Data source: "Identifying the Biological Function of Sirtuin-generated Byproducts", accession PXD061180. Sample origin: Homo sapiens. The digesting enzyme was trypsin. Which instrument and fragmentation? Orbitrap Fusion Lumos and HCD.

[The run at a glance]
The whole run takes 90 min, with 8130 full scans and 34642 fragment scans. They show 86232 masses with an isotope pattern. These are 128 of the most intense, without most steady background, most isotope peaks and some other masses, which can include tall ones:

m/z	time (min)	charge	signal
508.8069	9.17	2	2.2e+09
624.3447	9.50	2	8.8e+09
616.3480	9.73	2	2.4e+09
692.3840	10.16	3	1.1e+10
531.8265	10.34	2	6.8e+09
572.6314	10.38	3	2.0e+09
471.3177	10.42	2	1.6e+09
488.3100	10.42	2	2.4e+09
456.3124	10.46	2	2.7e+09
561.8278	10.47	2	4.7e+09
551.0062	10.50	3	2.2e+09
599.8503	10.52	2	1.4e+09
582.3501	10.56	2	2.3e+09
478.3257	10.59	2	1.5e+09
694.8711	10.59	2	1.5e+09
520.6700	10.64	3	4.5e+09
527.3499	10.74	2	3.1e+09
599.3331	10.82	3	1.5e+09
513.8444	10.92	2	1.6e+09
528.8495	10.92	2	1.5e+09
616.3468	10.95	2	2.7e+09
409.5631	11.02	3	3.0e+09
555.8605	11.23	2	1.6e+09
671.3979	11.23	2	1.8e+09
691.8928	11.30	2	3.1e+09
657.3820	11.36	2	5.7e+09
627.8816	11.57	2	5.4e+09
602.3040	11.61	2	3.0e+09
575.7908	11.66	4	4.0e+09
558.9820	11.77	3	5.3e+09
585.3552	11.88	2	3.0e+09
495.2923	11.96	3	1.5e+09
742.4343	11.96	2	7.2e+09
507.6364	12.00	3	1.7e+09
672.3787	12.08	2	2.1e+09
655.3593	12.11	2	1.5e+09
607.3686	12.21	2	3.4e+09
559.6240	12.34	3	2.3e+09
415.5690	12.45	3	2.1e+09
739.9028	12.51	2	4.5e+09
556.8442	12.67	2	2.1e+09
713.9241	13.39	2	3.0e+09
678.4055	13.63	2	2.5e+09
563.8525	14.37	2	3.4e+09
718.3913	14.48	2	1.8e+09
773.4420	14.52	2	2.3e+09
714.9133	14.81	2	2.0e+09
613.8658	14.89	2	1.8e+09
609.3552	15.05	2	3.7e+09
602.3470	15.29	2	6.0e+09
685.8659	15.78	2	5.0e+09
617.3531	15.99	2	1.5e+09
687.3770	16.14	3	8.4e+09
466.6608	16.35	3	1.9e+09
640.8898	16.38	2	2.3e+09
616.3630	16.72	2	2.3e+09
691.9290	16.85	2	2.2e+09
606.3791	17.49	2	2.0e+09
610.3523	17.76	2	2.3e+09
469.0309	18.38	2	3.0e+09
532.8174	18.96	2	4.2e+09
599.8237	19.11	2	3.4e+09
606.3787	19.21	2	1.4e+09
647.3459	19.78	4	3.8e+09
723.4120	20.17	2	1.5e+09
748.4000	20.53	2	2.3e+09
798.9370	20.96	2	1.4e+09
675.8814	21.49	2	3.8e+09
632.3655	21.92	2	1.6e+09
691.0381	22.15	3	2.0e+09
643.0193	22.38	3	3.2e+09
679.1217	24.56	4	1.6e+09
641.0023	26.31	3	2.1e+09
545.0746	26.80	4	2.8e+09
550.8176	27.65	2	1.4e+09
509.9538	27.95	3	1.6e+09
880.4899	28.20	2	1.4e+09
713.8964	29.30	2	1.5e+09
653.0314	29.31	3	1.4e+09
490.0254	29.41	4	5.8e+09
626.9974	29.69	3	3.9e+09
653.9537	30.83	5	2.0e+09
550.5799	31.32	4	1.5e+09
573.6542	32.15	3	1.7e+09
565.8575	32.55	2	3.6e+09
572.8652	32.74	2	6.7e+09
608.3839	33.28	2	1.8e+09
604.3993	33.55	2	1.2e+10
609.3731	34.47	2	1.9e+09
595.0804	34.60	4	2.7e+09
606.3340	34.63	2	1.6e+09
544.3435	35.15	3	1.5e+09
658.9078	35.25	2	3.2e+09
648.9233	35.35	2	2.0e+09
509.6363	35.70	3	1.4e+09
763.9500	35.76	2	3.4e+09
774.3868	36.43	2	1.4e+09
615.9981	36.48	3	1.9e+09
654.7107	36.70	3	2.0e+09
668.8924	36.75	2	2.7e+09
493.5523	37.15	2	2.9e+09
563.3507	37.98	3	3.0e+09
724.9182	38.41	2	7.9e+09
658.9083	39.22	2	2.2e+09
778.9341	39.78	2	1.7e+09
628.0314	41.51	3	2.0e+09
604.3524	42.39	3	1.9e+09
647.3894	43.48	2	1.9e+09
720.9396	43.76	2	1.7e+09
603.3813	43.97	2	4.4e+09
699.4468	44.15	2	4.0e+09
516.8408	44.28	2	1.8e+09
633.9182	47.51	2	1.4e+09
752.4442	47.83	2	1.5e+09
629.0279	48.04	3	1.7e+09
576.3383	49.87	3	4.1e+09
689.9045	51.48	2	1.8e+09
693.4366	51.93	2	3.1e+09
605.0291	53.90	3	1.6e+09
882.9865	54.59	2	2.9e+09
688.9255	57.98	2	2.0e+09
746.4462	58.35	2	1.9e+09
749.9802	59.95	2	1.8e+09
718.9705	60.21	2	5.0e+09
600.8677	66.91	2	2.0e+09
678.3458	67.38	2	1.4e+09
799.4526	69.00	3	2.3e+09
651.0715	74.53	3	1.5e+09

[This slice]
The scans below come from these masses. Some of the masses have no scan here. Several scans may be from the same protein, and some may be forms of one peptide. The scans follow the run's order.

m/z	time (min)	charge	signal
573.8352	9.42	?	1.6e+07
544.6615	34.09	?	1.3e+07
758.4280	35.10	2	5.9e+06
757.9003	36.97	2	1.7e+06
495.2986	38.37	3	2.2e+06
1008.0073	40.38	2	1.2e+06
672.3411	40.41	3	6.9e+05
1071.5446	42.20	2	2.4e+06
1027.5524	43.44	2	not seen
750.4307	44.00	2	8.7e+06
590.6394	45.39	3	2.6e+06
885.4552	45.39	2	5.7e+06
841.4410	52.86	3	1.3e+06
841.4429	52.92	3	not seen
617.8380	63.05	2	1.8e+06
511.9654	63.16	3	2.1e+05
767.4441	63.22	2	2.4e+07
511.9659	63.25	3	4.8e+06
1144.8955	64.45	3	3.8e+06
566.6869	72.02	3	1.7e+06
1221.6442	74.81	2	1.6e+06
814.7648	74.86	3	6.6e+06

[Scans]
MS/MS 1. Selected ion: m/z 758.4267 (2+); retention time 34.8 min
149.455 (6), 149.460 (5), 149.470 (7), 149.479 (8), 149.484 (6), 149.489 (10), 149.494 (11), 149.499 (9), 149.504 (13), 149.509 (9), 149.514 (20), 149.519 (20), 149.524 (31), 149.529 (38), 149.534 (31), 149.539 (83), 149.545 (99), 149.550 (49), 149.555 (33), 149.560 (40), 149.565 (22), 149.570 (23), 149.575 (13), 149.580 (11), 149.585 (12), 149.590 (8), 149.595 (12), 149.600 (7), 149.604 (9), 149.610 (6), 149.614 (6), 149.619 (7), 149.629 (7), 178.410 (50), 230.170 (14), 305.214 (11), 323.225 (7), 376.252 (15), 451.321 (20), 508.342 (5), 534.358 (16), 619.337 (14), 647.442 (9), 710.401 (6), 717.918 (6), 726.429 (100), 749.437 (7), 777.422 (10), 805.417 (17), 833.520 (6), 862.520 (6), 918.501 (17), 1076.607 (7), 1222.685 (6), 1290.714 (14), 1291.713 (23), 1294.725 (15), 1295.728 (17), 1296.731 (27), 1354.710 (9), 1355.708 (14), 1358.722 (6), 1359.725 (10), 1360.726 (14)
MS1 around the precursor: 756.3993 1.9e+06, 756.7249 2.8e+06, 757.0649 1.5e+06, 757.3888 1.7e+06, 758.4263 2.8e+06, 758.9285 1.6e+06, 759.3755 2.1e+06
Sequences that fit:
* (tmtpro)-ANEWLM(ox)K(tmtpro) 0.90
Source protein: Myosin-14 (MYH14, Q7Z406)
Ions assigned: 726.429 precursor-CH4SO^2+ | 451.321 y1 | 805.417 b4 | 918.501 b5 | 534.358 y2-CH4SO | 376.252 b1 | 619.337 b3 | 305.214 whole tag | 777.422 a4 | 647.442 y3-CH4SO | 1076.607 y6-CH4SO | 833.520 y4-CH4SO

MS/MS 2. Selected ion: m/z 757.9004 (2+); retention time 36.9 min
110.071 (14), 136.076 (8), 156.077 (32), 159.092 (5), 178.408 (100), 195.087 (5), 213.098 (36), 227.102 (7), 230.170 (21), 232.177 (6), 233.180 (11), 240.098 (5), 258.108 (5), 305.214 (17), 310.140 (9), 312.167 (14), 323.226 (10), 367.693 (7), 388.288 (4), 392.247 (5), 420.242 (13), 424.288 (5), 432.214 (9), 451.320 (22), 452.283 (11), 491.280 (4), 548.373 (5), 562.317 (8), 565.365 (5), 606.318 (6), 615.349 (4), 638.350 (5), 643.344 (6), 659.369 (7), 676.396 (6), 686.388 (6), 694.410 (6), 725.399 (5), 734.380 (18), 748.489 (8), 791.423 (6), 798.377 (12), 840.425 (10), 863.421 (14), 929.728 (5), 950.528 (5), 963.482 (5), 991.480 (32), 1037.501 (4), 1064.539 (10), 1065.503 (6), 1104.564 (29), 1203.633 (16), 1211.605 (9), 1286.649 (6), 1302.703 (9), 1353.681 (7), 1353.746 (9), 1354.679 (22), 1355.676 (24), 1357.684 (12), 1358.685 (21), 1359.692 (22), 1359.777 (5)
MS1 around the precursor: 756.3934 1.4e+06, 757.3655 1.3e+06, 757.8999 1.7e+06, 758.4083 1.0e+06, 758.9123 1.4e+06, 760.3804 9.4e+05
Sequences that fit:
* (tmtpro)-DWQEQLVVGH 0.99
Source protein: DNA polymerase subunit gamma-1 (POLG, P54098)
Ions assigned: 213.098 y2 | 991.480 b5 | 156.077 y1 | 1104.564 b6 | 734.380 b3 | 305.214 whole tag | 1203.633 b7 | 110.071 imm(H) | 312.167 y3 | 863.421 b4 | 420.242 b1 | 1302.703 b8 | 606.318 b2 | 195.087 y2-H2O | 392.247 a1 | 963.482 a5 | 159.092 imm(W)

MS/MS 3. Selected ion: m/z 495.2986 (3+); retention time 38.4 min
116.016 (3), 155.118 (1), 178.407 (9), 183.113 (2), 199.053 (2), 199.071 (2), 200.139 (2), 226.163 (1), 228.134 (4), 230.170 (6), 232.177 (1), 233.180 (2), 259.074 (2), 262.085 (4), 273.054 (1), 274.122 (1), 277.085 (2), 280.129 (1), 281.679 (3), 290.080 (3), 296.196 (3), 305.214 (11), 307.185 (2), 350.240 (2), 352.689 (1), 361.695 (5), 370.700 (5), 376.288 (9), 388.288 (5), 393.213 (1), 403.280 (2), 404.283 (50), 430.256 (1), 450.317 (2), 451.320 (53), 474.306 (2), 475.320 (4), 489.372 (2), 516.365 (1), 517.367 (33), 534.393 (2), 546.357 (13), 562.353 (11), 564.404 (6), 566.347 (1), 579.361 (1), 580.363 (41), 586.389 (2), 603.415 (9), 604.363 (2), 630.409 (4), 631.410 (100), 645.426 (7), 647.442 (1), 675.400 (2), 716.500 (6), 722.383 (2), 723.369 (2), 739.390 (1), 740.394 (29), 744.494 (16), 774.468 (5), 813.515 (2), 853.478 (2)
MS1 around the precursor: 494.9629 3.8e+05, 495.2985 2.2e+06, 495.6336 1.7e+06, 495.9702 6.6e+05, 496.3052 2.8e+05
Sequences that fit:
* (tmtpro)-VLNIC(cam)EK(tmtpro) 0.99
Source protein: N-alpha-acetyltransferase 50 (NAA50, Q9GZZ1)
Ions assigned: 631.410 b3 | 451.320 y1 | 404.283 b1 | 580.363 y2 | 517.367 b2 | 740.394 y3 | 744.494 b4 | 562.353 y2-H2O | 305.214 whole tag | 376.288 a1 | 603.415 a3 | 716.500 a4 | 370.700 y3^2+ | 361.695 y3-H2O^2+ | 262.085 internal-C(cam)E-CO | 228.134 internal-LN | 290.080 internal-C(cam)E | 281.679 y2-H2O^2+ | 200.139 internal-LN-CO | 853.478 y4 | 722.383 y3-H2O | 489.372 a2 | 723.369 y3-NH3 | 226.163 y1^2+ | 274.122 internal-IC(cam)

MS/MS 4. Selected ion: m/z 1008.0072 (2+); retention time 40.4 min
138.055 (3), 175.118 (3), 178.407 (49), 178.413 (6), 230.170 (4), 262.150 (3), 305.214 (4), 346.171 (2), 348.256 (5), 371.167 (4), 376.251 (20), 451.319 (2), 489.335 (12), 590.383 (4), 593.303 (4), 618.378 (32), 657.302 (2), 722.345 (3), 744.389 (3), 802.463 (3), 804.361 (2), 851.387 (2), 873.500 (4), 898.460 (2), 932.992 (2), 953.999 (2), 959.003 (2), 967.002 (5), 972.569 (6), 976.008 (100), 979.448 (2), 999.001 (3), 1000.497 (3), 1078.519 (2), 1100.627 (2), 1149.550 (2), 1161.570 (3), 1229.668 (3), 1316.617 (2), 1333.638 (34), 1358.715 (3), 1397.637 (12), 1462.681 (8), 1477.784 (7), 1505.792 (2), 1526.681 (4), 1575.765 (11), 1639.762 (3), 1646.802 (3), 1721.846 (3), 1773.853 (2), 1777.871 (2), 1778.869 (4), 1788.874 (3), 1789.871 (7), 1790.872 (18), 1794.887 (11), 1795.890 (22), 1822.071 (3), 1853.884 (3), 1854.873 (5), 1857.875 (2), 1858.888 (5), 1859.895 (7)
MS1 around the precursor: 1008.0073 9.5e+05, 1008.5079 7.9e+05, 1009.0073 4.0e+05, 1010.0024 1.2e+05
Sequences that fit:
* (tmtpro)-ALEPSAVQEEFM(ox)TSR 0.99
Source protein: DNA polymerase subunit gamma-1 (POLG, P54098)
Ions assigned: 976.008 precursor-CH4SO^2+ | 1333.638 y12-CH4SO | 618.378 b3 | 376.251 b1 | 489.335 b2 | 1397.637 y12 | 1575.765 y14-CH4SO | 1462.681 y13-CH4SO | 1477.784 a11 | 972.569 b7 | 348.256 a1 | 590.383 a3 | 305.214 whole tag | 593.303 y5-CH4SO | 873.500 b6 | 1526.681 y13 | 262.150 y2 | 802.463 b5 | 175.118 y1 | 1229.668 b9 | 1358.715 b10 | 1639.762 y14 | 999.001 precursor-H2O^2+ | 722.345 y6-CH4SO | 657.302 y5 | 346.171 y3-NH3 | 979.448 y8-CH4SO | 1149.550 y10-CH4SO | 1100.627 b8 | 1078.519 y9-CH4SO | 851.387 y7-CH4SO | 1505.792 b11

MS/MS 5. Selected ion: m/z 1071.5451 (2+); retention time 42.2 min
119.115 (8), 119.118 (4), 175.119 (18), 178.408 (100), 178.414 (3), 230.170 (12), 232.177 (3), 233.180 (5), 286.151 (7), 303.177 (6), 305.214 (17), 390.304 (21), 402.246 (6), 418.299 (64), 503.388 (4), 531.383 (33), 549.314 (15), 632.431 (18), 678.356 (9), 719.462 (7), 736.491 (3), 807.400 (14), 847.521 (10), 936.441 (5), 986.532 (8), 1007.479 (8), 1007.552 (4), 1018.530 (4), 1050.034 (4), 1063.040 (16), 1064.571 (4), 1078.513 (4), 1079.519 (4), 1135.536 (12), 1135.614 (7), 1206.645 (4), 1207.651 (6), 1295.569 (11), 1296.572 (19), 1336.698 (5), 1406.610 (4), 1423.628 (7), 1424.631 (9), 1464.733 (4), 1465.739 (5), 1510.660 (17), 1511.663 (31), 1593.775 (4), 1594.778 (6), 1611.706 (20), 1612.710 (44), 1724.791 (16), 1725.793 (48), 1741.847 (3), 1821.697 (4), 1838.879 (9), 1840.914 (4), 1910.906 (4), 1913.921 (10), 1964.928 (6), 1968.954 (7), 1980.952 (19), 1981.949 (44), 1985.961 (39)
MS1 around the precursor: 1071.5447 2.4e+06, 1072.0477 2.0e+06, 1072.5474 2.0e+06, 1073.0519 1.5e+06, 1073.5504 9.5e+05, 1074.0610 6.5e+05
Sequences that fit:
* (tmtpro)-LLTSQC(cam)GAAEEEFVQR 0.99
Source protein: Small ribosomal subunit protein uS9m (MRPS9, P82933)
Ions assigned: 418.299 b1 | 531.383 b2 | 390.304 a1 | 1611.706 y14 | 175.119 y1 | 632.431 b3 | 1510.660 y13 | 305.214 whole tag | 1063.040 precursor-NH3^2+ | 1724.791 y15 | 549.314 y4 | 807.400 y6 | 1135.536 y10 | 1295.569 y11 | 847.521 b5 | 678.356 y5 | 1424.631 y12 iso1 | 1007.479 y8 | 1423.628 y12 | 719.462 b4 | 1135.614 b8 | 286.151 y2-NH3 | 303.177 y2 | 1207.651 b9 iso1 | 402.246 y3 | 1594.778 b12 iso1 | 1465.739 b11 iso1 | 936.441 y7 | 1206.645 b9 | 1079.519 y9 iso1 | 1406.610 y12-NH3 | 1078.513 y9 | 1593.775 b12 | 1464.733 b11 | 1007.552 b6 | 1064.571 b7 | 503.388 a2

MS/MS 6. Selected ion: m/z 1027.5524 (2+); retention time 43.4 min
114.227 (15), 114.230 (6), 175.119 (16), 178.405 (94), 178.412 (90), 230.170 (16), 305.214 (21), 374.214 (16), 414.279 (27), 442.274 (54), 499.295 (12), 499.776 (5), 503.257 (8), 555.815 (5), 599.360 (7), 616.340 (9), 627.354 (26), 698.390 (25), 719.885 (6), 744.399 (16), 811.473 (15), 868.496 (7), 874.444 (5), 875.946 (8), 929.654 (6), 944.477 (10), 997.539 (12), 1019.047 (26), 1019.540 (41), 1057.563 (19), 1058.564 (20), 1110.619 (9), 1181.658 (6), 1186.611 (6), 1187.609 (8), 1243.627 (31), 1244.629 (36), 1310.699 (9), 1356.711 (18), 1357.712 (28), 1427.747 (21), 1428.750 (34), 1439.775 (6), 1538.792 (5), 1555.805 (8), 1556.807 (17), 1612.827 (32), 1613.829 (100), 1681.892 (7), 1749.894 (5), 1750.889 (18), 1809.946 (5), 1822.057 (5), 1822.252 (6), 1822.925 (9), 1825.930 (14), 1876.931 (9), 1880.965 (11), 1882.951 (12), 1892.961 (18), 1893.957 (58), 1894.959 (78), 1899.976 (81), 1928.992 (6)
Sequences that fit:
* (tmtpro)-HGQALGELAEQLEQAR 0.99
Source protein: Myosin-14 (MYH14, Q7Z406)
Ions assigned: 442.274 b1 | 1019.540 precursor-NH3^2+ iso1 | 1244.629 y11 iso1 | 1428.750 y13 iso1 | 1612.827 y15 | 1243.627 y11 | 1357.712 y12 iso1 | 414.279 a1 | 627.354 b3 | 1019.047 precursor-NH3^2+ | 698.390 b4 | 305.214 whole tag | 1427.747 y13 | 1058.564 y9 iso1 | 1057.563 y9 | 1356.711 y12 | 175.119 y1 | 374.214 y3 | 744.399 y6 | 811.473 b5 | 997.539 b7 | 499.295 b2 | 944.477 y8 | 1310.699 b10 | 1110.619 b8 | 616.340 y5 | 1555.805 y14 | 503.257 y4 | 1187.609 y10 iso1 | 599.360 a3 | 868.496 b6 | 1181.658 b9 | 1186.611 y10 | 719.885 b11^2+ | 555.815 b8^2+ | 1538.792 y14-NH3

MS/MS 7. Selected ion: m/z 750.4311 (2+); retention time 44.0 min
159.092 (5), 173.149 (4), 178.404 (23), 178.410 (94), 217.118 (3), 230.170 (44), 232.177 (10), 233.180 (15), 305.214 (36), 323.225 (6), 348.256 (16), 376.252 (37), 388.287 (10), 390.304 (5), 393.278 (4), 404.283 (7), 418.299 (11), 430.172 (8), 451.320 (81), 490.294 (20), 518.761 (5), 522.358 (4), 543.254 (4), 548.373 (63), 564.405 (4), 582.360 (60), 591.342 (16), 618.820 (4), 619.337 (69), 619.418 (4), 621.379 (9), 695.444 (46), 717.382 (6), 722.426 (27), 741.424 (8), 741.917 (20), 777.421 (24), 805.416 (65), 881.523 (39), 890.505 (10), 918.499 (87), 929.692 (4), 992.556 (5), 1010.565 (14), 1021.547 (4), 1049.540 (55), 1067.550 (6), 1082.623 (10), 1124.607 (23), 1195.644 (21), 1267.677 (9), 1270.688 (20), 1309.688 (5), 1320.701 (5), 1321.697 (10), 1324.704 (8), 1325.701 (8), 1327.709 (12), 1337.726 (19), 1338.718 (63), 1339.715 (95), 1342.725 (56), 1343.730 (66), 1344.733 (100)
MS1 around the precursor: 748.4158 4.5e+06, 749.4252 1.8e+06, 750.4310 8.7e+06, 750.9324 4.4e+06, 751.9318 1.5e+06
Compared with scan 1, the neutral mass is about 15.99 Da lighter. The peaks in common include scan 1's b1, b3, b4, b5 and y1.
Sequences that fit:
* (tmtpro)-ANEWLMK(tmtpro) 0.99
Source protein: Myosin-14 (MYH14, Q7Z406)
Ions assigned: 918.499 b5 | 451.320 y1 | 619.337 b3 | 805.416 b4 | 582.360 y2 | 1049.540 b6 | 695.444 y3 | 881.523 y4 | 376.252 b1 | 305.214 whole tag | 777.421 a4 | 1124.607 y6 | 490.294 b2 | 741.917 precursor-NH3^2+ | 348.256 a1 | 591.342 a3 | 1010.565 y5 | 890.505 a5 | 430.172 internal-NEW | 741.424 precursor-H2O^2+ | 992.556 y5-H2O | 159.092 imm(W) | 1021.547 a6 | 543.254 internal-NEWL

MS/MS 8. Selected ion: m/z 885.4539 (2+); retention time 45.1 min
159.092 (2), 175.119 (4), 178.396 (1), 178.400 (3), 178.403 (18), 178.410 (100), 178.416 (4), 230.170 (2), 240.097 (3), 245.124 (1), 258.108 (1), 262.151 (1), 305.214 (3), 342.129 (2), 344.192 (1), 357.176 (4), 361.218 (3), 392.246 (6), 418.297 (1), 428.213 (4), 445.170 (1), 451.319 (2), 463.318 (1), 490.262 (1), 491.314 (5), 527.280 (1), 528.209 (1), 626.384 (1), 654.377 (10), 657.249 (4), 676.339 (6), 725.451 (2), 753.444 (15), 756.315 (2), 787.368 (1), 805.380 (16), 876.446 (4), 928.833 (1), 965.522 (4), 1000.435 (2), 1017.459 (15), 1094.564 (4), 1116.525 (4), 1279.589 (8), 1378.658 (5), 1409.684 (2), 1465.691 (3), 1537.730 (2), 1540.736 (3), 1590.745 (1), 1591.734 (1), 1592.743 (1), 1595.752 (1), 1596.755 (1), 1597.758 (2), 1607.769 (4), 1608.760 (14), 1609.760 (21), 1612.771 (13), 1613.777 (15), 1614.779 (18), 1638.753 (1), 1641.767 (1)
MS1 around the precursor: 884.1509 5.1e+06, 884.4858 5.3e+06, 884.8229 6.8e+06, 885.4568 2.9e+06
Sequences that fit:
* (tmtpro)-SVYVPDEWEVSR 0.99
Source protein: Insulin receptor (INSR, P06213)
Ions assigned: 805.380 y6 | 753.444 b4 | 1017.459 y8 | 654.377 b3 | 1279.589 y10 | 392.246 b1 | 676.339 y5 | 1378.658 y11 | 491.314 b2 | 175.119 y1 | 965.522 b6 | 1116.525 y9 | 876.446 precursor-H2O^2+ | 657.249 internal-PDEWE | 1094.564 b7 | 361.218 y3 | 305.214 whole tag | 1409.684 b9 | 725.451 a4 | 159.092 imm(W) | 342.129 internal-PDE | 756.315 internal-PDEWEV | 1000.435 y8-NH3 | 245.124 y2-NH3 | 344.192 y3-NH3 | 787.368 y6-H2O | 490.262 y4 | 626.384 a3 | 463.318 a2 | 528.209 internal-PDEW | 262.151 y2 | 445.170 internal-EWE

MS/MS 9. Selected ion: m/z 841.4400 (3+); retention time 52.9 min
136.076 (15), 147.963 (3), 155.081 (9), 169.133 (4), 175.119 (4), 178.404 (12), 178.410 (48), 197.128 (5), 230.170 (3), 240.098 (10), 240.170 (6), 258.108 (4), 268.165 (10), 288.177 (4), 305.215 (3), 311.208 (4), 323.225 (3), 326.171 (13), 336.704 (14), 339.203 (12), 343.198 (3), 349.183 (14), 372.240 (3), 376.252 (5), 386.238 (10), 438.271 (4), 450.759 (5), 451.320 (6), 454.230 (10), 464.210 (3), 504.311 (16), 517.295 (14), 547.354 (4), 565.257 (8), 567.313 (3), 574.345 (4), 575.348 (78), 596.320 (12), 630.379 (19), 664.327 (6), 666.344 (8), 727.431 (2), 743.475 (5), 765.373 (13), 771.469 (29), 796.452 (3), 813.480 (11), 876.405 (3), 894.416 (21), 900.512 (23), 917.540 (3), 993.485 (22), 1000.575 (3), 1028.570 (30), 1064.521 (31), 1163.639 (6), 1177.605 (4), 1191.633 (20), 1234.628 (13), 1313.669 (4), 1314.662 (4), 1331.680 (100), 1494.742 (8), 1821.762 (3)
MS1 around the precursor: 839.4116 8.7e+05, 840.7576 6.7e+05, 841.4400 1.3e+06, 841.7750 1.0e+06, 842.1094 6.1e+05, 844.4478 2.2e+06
Sequences that fit:
* (tmtpro)-AQAPVEQYPGIAVETVTDSSR 0.99
Source protein: Adaptin ear-binding coat-associated protein 1 (NECAP1, Q8NC96)
Ions assigned: 1331.680 y13 | 575.348 b3 | 1064.521 y10 | 1028.570 b7 | 771.469 b5 | 900.512 b6 | 993.485 y9 | 894.416 y8 | 1191.633 b8 | 504.311 b2 | 136.076 imm(Y) | 349.183 y3 | 765.373 y7 | 326.171 internal-PVE | 1234.628 y12 | 339.203 internal-PGIA | 240.098 internal-EQ-H2O | 454.230 internal-PVEQ | 268.165 internal-APV | 155.081 internal-PG | 666.344 y13^2+ | 1494.742 y14 | 565.257 y5 | 664.327 y6 | 1163.639 a8 | 376.252 b1 | 743.475 a5 | 197.128 internal-PV | 169.133 internal-PV-CO | 258.108 internal-EQ | 1314.662 y13-NH3 | 175.119 y1 | 1313.669 y13-H2O | 1177.605 y11 | 547.354 a3 | 438.271 internal-PGIAV | 1000.575 a7 | 464.210 y4 | 305.215 whole tag | 567.313 internal-PGIAVE | 876.405 y8-H2O

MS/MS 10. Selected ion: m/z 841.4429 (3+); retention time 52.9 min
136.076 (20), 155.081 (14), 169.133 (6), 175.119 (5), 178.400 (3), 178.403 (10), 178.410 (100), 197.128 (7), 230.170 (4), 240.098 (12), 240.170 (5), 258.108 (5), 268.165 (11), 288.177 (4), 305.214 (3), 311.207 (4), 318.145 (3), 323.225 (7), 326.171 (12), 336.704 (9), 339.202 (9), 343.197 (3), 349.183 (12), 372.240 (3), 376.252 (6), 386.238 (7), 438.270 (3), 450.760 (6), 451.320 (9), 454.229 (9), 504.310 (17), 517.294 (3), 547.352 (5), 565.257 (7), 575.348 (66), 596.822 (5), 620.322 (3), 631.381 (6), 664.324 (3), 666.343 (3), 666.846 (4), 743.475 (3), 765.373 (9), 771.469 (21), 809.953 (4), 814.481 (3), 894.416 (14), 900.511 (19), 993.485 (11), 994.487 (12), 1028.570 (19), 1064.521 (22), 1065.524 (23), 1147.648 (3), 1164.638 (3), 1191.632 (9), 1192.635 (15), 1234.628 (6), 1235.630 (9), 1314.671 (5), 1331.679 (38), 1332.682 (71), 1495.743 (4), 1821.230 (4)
The same precursor as scan 9 and at about the same time. The peaks in common include that scan's y6, y7, y8, y9, y10, y12, y13 and y13^2+.
Sequences that fit:
* (tmtpro)-AQAPVEQYPGIAVETVTDSSR 0.99
Source protein: Adaptin ear-binding coat-associated protein 1 (NECAP1, Q8NC96)
Ions assigned: 575.348 b3 | 1331.679 y13 | 1065.524 y20-NH3^2+ | 1064.521 y10 | 771.469 b5 | 136.076 imm(Y) | 1028.570 b7 | 900.511 b6 | 504.310 b2 | 894.416 y8 | 155.081 internal-PG | 326.171 internal-PVE | 349.183 y3 | 240.098 internal-EQ-H2O | 994.487 y9 iso1 | 268.165 internal-APV | 993.485 y9 | 339.202 internal-PGIA | 454.229 internal-PVEQ | 1235.630 y12 iso1 | 1191.632 b8 | 765.373 y7 | 565.257 y5 | 197.128 internal-PV | 1234.628 y12 | 169.133 internal-PV-CO | 376.252 b1 | 547.352 a3 | 175.119 y1 | 258.108 internal-EQ | 666.846 y13^2+ iso1 | 743.475 a5 | 664.324 y6 | 305.214 whole tag | 438.270 internal-PGIAV | 666.343 y13^2+ | 318.145 internal-YPG

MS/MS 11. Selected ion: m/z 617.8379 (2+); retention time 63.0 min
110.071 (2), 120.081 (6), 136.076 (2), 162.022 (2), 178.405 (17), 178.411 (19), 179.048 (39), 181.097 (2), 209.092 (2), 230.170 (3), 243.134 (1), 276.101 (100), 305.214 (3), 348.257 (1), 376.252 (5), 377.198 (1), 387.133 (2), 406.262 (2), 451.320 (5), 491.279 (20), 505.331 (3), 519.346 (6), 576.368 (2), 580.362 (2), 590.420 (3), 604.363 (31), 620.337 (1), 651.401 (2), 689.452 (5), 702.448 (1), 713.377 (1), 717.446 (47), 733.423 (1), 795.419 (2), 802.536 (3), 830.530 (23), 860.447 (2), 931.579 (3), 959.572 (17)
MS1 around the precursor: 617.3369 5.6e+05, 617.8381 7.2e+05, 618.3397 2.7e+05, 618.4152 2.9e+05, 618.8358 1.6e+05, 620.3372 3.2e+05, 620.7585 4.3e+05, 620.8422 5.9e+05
Sequences that fit:
* (tmtpro)-ADLLLEPC(cam) 0.99
Source protein: Myosin-14 (MYH14, Q7Z406)
Ions assigned: 276.101 y2 | 717.446 b4 | 179.048 y1 | 604.363 b3 | 830.530 b5 | 491.279 b2 | 959.572 b6 | 376.252 b1 | 689.452 a4 | 931.579 a6 | 305.214 whole tag | 802.536 a5 | 576.368 a3 | 387.133 y3-H2O | 243.134 internal-LE | 348.257 a1

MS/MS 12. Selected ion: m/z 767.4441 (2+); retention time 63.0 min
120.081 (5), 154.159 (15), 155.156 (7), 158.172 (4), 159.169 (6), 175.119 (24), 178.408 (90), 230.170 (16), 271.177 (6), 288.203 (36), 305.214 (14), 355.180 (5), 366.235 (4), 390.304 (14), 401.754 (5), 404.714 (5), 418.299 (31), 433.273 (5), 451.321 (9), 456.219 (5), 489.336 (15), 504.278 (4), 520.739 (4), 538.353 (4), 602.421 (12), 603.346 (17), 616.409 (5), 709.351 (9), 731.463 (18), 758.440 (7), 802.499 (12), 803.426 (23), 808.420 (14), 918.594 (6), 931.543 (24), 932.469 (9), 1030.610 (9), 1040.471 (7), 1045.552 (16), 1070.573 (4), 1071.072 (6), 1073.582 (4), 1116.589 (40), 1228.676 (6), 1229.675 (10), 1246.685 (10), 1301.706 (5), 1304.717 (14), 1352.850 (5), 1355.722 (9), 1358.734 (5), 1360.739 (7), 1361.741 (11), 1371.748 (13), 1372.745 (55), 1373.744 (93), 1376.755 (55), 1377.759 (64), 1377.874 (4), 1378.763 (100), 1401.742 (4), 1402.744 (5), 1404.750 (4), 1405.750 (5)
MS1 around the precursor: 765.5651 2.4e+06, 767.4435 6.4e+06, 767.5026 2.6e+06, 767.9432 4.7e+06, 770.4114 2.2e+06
Sequences that fit:
* (tmtpro)-LALEAEVSELR 0.99
Source protein: Myosin-14 (MYH14, Q7Z406)
Ions assigned: 1116.589 y10 | 288.203 y2 | 418.299 b1 | 931.543 b6 | 175.119 y1 | 803.426 y7 | 731.463 b4 | 603.346 y5 | 1045.552 y9 | 489.336 b2 | 305.214 whole tag | 390.304 a1 | 602.421 b3 | 802.499 b5 | 1246.685 b9 | 932.469 y8 | 1030.610 b7 | 758.440 precursor-H2O^2+ | 1228.676 b9-H2O | 271.177 y2-NH3 | 504.278 y4

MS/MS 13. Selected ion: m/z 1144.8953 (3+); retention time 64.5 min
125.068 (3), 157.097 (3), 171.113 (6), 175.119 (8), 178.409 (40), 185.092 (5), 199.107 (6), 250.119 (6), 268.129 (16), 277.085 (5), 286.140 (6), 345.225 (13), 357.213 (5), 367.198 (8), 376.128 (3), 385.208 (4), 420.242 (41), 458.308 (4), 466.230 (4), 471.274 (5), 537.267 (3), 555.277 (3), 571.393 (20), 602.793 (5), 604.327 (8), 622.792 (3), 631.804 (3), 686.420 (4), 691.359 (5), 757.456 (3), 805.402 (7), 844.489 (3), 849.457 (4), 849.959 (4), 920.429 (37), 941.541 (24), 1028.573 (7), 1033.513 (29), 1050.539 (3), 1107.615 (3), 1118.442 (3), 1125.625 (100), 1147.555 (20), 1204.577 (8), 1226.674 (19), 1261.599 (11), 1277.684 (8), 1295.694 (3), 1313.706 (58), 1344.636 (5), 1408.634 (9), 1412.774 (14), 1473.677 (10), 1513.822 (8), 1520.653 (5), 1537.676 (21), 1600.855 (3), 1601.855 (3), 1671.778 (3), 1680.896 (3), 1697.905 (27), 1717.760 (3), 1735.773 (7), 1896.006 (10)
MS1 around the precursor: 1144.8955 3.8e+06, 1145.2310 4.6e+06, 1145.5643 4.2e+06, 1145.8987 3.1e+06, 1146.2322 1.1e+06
Sequences that fit:
* (tmtpro)-DPSSNDINGGM(ox)EPTPSTVSTPSPSADLLGLR 0.99
Source protein: AP-2 complex subunit alpha-1 (AP2A1, O95782)
Ions assigned: 1125.625 y11 | 1313.706 y13 | 420.242 b1 | 920.429 b6 | 1033.513 b7 | 1697.905 y17 | 941.541 y9 | 1537.676 b12 | 1147.555 b8 | 571.393 y5 | 1226.674 y12 | 268.129 internal-TPS-H2O | 1412.774 y14 | 345.225 y3 | 1261.599 b10 | 1896.006 y19 | 1473.677 b12-CH4SO | 1408.634 b11 | 175.119 y1 | 604.327 b3 | 1204.577 b9 | 1513.822 y15 | 1735.773 b14 | 805.402 b5 | 1028.573 y10 | 286.140 internal-TPS | 171.113 internal-LG | 199.107 internal-PT | 1344.636 b11-CH4SO | 277.085 internal-M(ox)E | 185.092 internal-PS | 691.359 b4 | 471.274 y9^2+ | 1520.653 b12-NH3 | 849.959 y17^2+ iso1 | 458.308 y4 | 385.208 internal-PSTV | 686.420 y6 | 849.457 y17^2+ | 1671.778 b14-CH4SO | 1601.855 y16 iso1 | 157.097 internal-PS-CO | 1295.694 y13-H2O | 757.456 y7 | 1600.855 y16 | 376.128 internal-NGGM(ox) | 1107.615 y11-H2O | 844.489 y8 | 1717.760 b14-H2O

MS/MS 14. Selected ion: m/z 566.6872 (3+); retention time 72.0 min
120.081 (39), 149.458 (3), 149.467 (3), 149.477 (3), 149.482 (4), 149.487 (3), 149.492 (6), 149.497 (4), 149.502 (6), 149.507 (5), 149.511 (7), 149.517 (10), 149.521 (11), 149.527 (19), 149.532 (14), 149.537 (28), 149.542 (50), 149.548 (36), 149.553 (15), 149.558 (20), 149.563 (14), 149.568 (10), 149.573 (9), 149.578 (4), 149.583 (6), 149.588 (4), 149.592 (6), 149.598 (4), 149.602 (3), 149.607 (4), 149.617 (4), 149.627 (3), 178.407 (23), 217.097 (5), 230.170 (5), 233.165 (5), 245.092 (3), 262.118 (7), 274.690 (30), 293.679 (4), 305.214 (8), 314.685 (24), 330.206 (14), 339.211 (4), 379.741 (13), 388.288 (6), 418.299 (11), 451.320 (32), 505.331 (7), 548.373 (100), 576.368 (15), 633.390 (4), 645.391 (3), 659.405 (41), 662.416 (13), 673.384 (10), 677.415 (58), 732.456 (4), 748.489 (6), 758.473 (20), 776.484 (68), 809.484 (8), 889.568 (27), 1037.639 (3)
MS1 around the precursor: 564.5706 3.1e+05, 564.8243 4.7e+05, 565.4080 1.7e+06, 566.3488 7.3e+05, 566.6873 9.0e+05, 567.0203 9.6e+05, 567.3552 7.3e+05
Sequences that fit:
* (tmtpro)-LSATVIFNPK(tmtpro) 0.99
Source protein: Lateral signaling target protein 2 homolog (ZFYVE28, Q9HCC9)
Ions assigned: 548.373 y2 | 776.484 b5 | 677.415 b4 | 659.405 b4-H2O | 120.081 imm(F) | 451.320 y1 | 274.690 y2^2+ | 889.568 b6 | 758.473 b5-H2O | 576.368 b3 | 662.416 y3 | 418.299 b1 | 809.484 y4 | 305.214 whole tag | 505.331 b2 | 262.118 internal-FN | 748.489 a5 | 645.391 y3-NH3

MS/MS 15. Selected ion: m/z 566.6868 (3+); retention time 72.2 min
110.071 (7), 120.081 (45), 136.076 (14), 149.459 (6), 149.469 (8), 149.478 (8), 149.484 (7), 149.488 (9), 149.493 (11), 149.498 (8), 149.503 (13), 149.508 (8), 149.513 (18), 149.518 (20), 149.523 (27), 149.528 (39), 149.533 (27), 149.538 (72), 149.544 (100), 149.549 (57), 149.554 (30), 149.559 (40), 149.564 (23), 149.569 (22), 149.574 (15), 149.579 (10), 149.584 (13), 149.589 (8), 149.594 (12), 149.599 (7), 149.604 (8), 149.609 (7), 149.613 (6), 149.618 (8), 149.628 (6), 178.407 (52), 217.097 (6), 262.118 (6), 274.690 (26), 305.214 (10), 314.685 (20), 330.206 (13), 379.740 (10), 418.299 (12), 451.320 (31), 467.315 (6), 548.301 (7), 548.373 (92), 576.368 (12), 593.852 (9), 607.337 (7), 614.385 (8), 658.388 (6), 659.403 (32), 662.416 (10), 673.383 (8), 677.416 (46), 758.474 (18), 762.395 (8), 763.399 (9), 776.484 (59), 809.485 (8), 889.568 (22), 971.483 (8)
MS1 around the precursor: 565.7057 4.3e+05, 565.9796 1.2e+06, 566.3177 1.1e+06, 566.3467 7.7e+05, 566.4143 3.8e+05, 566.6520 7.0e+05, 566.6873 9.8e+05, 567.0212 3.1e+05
Same precursor as scan 14 and at about the same time. Recurring here: that scan's b4, b5, b6, y1, y2, y2^2+, y3 and y4.
Sequences that fit:
* (tmtpro)-LSATVIFNPK(tmtpro) 0.99
Source protein: Lateral signaling target protein 2 homolog (ZFYVE28, Q9HCC9)
Ions assigned: 548.373 y2 | 776.484 b5 | 677.416 b4 | 120.081 imm(F) | 659.403 b4-H2O | 451.320 y1 | 274.690 y2^2+ | 889.568 b6 | 758.474 b5-H2O | 418.299 b1 | 576.368 b3 | 305.214 whole tag | 662.416 y3 | 809.485 y4

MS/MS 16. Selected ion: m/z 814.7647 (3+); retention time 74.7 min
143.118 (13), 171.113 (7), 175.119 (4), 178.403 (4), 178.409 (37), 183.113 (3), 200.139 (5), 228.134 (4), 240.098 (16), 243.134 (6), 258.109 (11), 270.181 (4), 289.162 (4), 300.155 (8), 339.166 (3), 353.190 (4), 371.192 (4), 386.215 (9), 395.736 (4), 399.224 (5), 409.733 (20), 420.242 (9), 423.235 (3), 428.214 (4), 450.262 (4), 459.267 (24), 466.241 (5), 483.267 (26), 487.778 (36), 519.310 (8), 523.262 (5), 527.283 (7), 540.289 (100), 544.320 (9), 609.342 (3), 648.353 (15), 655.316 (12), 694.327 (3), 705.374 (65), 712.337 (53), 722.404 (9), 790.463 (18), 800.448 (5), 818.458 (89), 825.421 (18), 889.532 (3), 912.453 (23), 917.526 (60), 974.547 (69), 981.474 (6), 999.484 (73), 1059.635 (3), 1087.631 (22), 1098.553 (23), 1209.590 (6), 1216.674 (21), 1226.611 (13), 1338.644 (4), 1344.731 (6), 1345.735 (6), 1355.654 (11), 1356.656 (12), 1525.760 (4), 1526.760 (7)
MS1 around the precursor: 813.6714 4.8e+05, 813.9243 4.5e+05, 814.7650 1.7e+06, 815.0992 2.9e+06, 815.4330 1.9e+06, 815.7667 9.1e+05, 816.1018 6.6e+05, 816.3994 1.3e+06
Sequences that fit:
* (tmtpro)-DVEGIVGLEQVSSLGDGPPGGR 0.99
Source protein: Myosin-14 (MYH14, Q7Z406)
Ions assigned: 540.289 y6 | 818.458 b5 | 999.484 y11 | 974.547 b7 | 705.374 b4 | 917.526 b6 | 712.337 y8 | 483.267 y5 | 912.453 y10 | 1098.553 y12 | 1087.631 b8 | 1216.674 b9 | 790.463 a5 | 825.421 y9 | 240.098 internal-EQ-H2O | 648.353 b3 | 1226.611 y13 | 143.118 internal-GI-CO | 655.316 y7 | 1356.656 y14 iso1 | 258.109 internal-EQ | 1355.654 y14 | 420.242 b1 | 386.215 y4 | 519.310 b2 | 300.155 internal-EGI | 171.113 internal-GI | 243.134 internal-LE | 1345.735 b10 iso1 | 1209.590 y13-NH3 | 981.474 y11-H2O | 1344.731 b10 | 800.448 b5-H2O | 523.262 y6-NH3 | 399.224 internal-VEGI | 200.139 internal-QV-CO | 466.241 y5-NH3 | 428.214 internal-GLEQ | 371.192 internal-LEQ | 175.119 y1 | 289.162 y3 | 228.134 internal-QV | 1525.760 y16 | 270.181 internal-GIV | 1059.635 a8 | 694.327 y8-H2O | 889.532 a6

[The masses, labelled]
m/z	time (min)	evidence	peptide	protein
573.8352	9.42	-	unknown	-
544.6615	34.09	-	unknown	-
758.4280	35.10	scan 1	(tmtpro)-ANEWLM(ox)K(tmtpro)	MYH14
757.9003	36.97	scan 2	(tmtpro)-DWQEQLVVGH	POLG
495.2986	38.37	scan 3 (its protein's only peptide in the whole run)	(tmtpro)-VLNIC(cam)EK(tmtpro)	NAA50 (rests on one peptide)
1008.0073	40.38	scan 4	(tmtpro)-ALEPSAVQEEFM(ox)TSR	POLG
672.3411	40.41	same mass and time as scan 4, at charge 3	(tmtpro)-ALEPSAVQEEFM(ox)TSR	POLG
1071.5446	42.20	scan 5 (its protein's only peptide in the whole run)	(tmtpro)-LLTSQC(cam)GAAEEEFVQR	MRPS9 (rests on one peptide)
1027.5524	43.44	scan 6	(tmtpro)-HGQALGELAEQLEQAR	MYH14
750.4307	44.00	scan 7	(tmtpro)-ANEWLMK(tmtpro)	MYH14
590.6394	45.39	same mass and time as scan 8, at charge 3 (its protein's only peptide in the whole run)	(tmtpro)-SVYVPDEWEVSR	INSR (rests on one peptide)
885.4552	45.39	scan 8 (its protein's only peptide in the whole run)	(tmtpro)-SVYVPDEWEVSR	INSR (rests on one peptide)
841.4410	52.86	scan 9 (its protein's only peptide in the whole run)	(tmtpro)-AQAPVEQYPGIAVETVTDSSR	NECAP1 (rests on one peptide)
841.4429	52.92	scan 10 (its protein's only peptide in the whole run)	(tmtpro)-AQAPVEQYPGIAVETVTDSSR	NECAP1 (rests on one peptide)
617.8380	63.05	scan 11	(tmtpro)-ADLLLEPC(cam)	MYH14
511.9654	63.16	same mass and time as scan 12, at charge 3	(tmtpro)-LALEAEVSELR	MYH14
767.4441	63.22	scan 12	(tmtpro)-LALEAEVSELR	MYH14
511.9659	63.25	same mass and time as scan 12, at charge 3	(tmtpro)-LALEAEVSELR	MYH14
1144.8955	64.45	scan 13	(tmtpro)-DPSSNDINGGM(ox)EPTPSTVSTPSPSADLLGLR	AP2A1
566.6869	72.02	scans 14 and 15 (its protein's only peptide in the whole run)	(tmtpro)-LSATVIFNPK(tmtpro)	ZFYVE28 (rests on one peptide)
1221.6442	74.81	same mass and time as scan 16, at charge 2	(tmtpro)-DVEGIVGLEQVSSLGDGPPGGR	MYH14
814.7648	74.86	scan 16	(tmtpro)-DVEGIVGLEQVSSLGDGPPGGR	MYH14

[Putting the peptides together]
- Scans 1, 6, 7, 11, 12 and 16: 5 peptides of Myosin-14 (MYH14, Q7Z406). These scans cover residues 317-324, 607-613, 640-661, 1218-1233 and 1244-1254 of its 1995 residues.
- Scans 2 and 4: 2 peptides of DNA polymerase subunit gamma-1 (POLG, P54098). These scans cover residues 260-269 and 1082-1096 of its 1239 residues.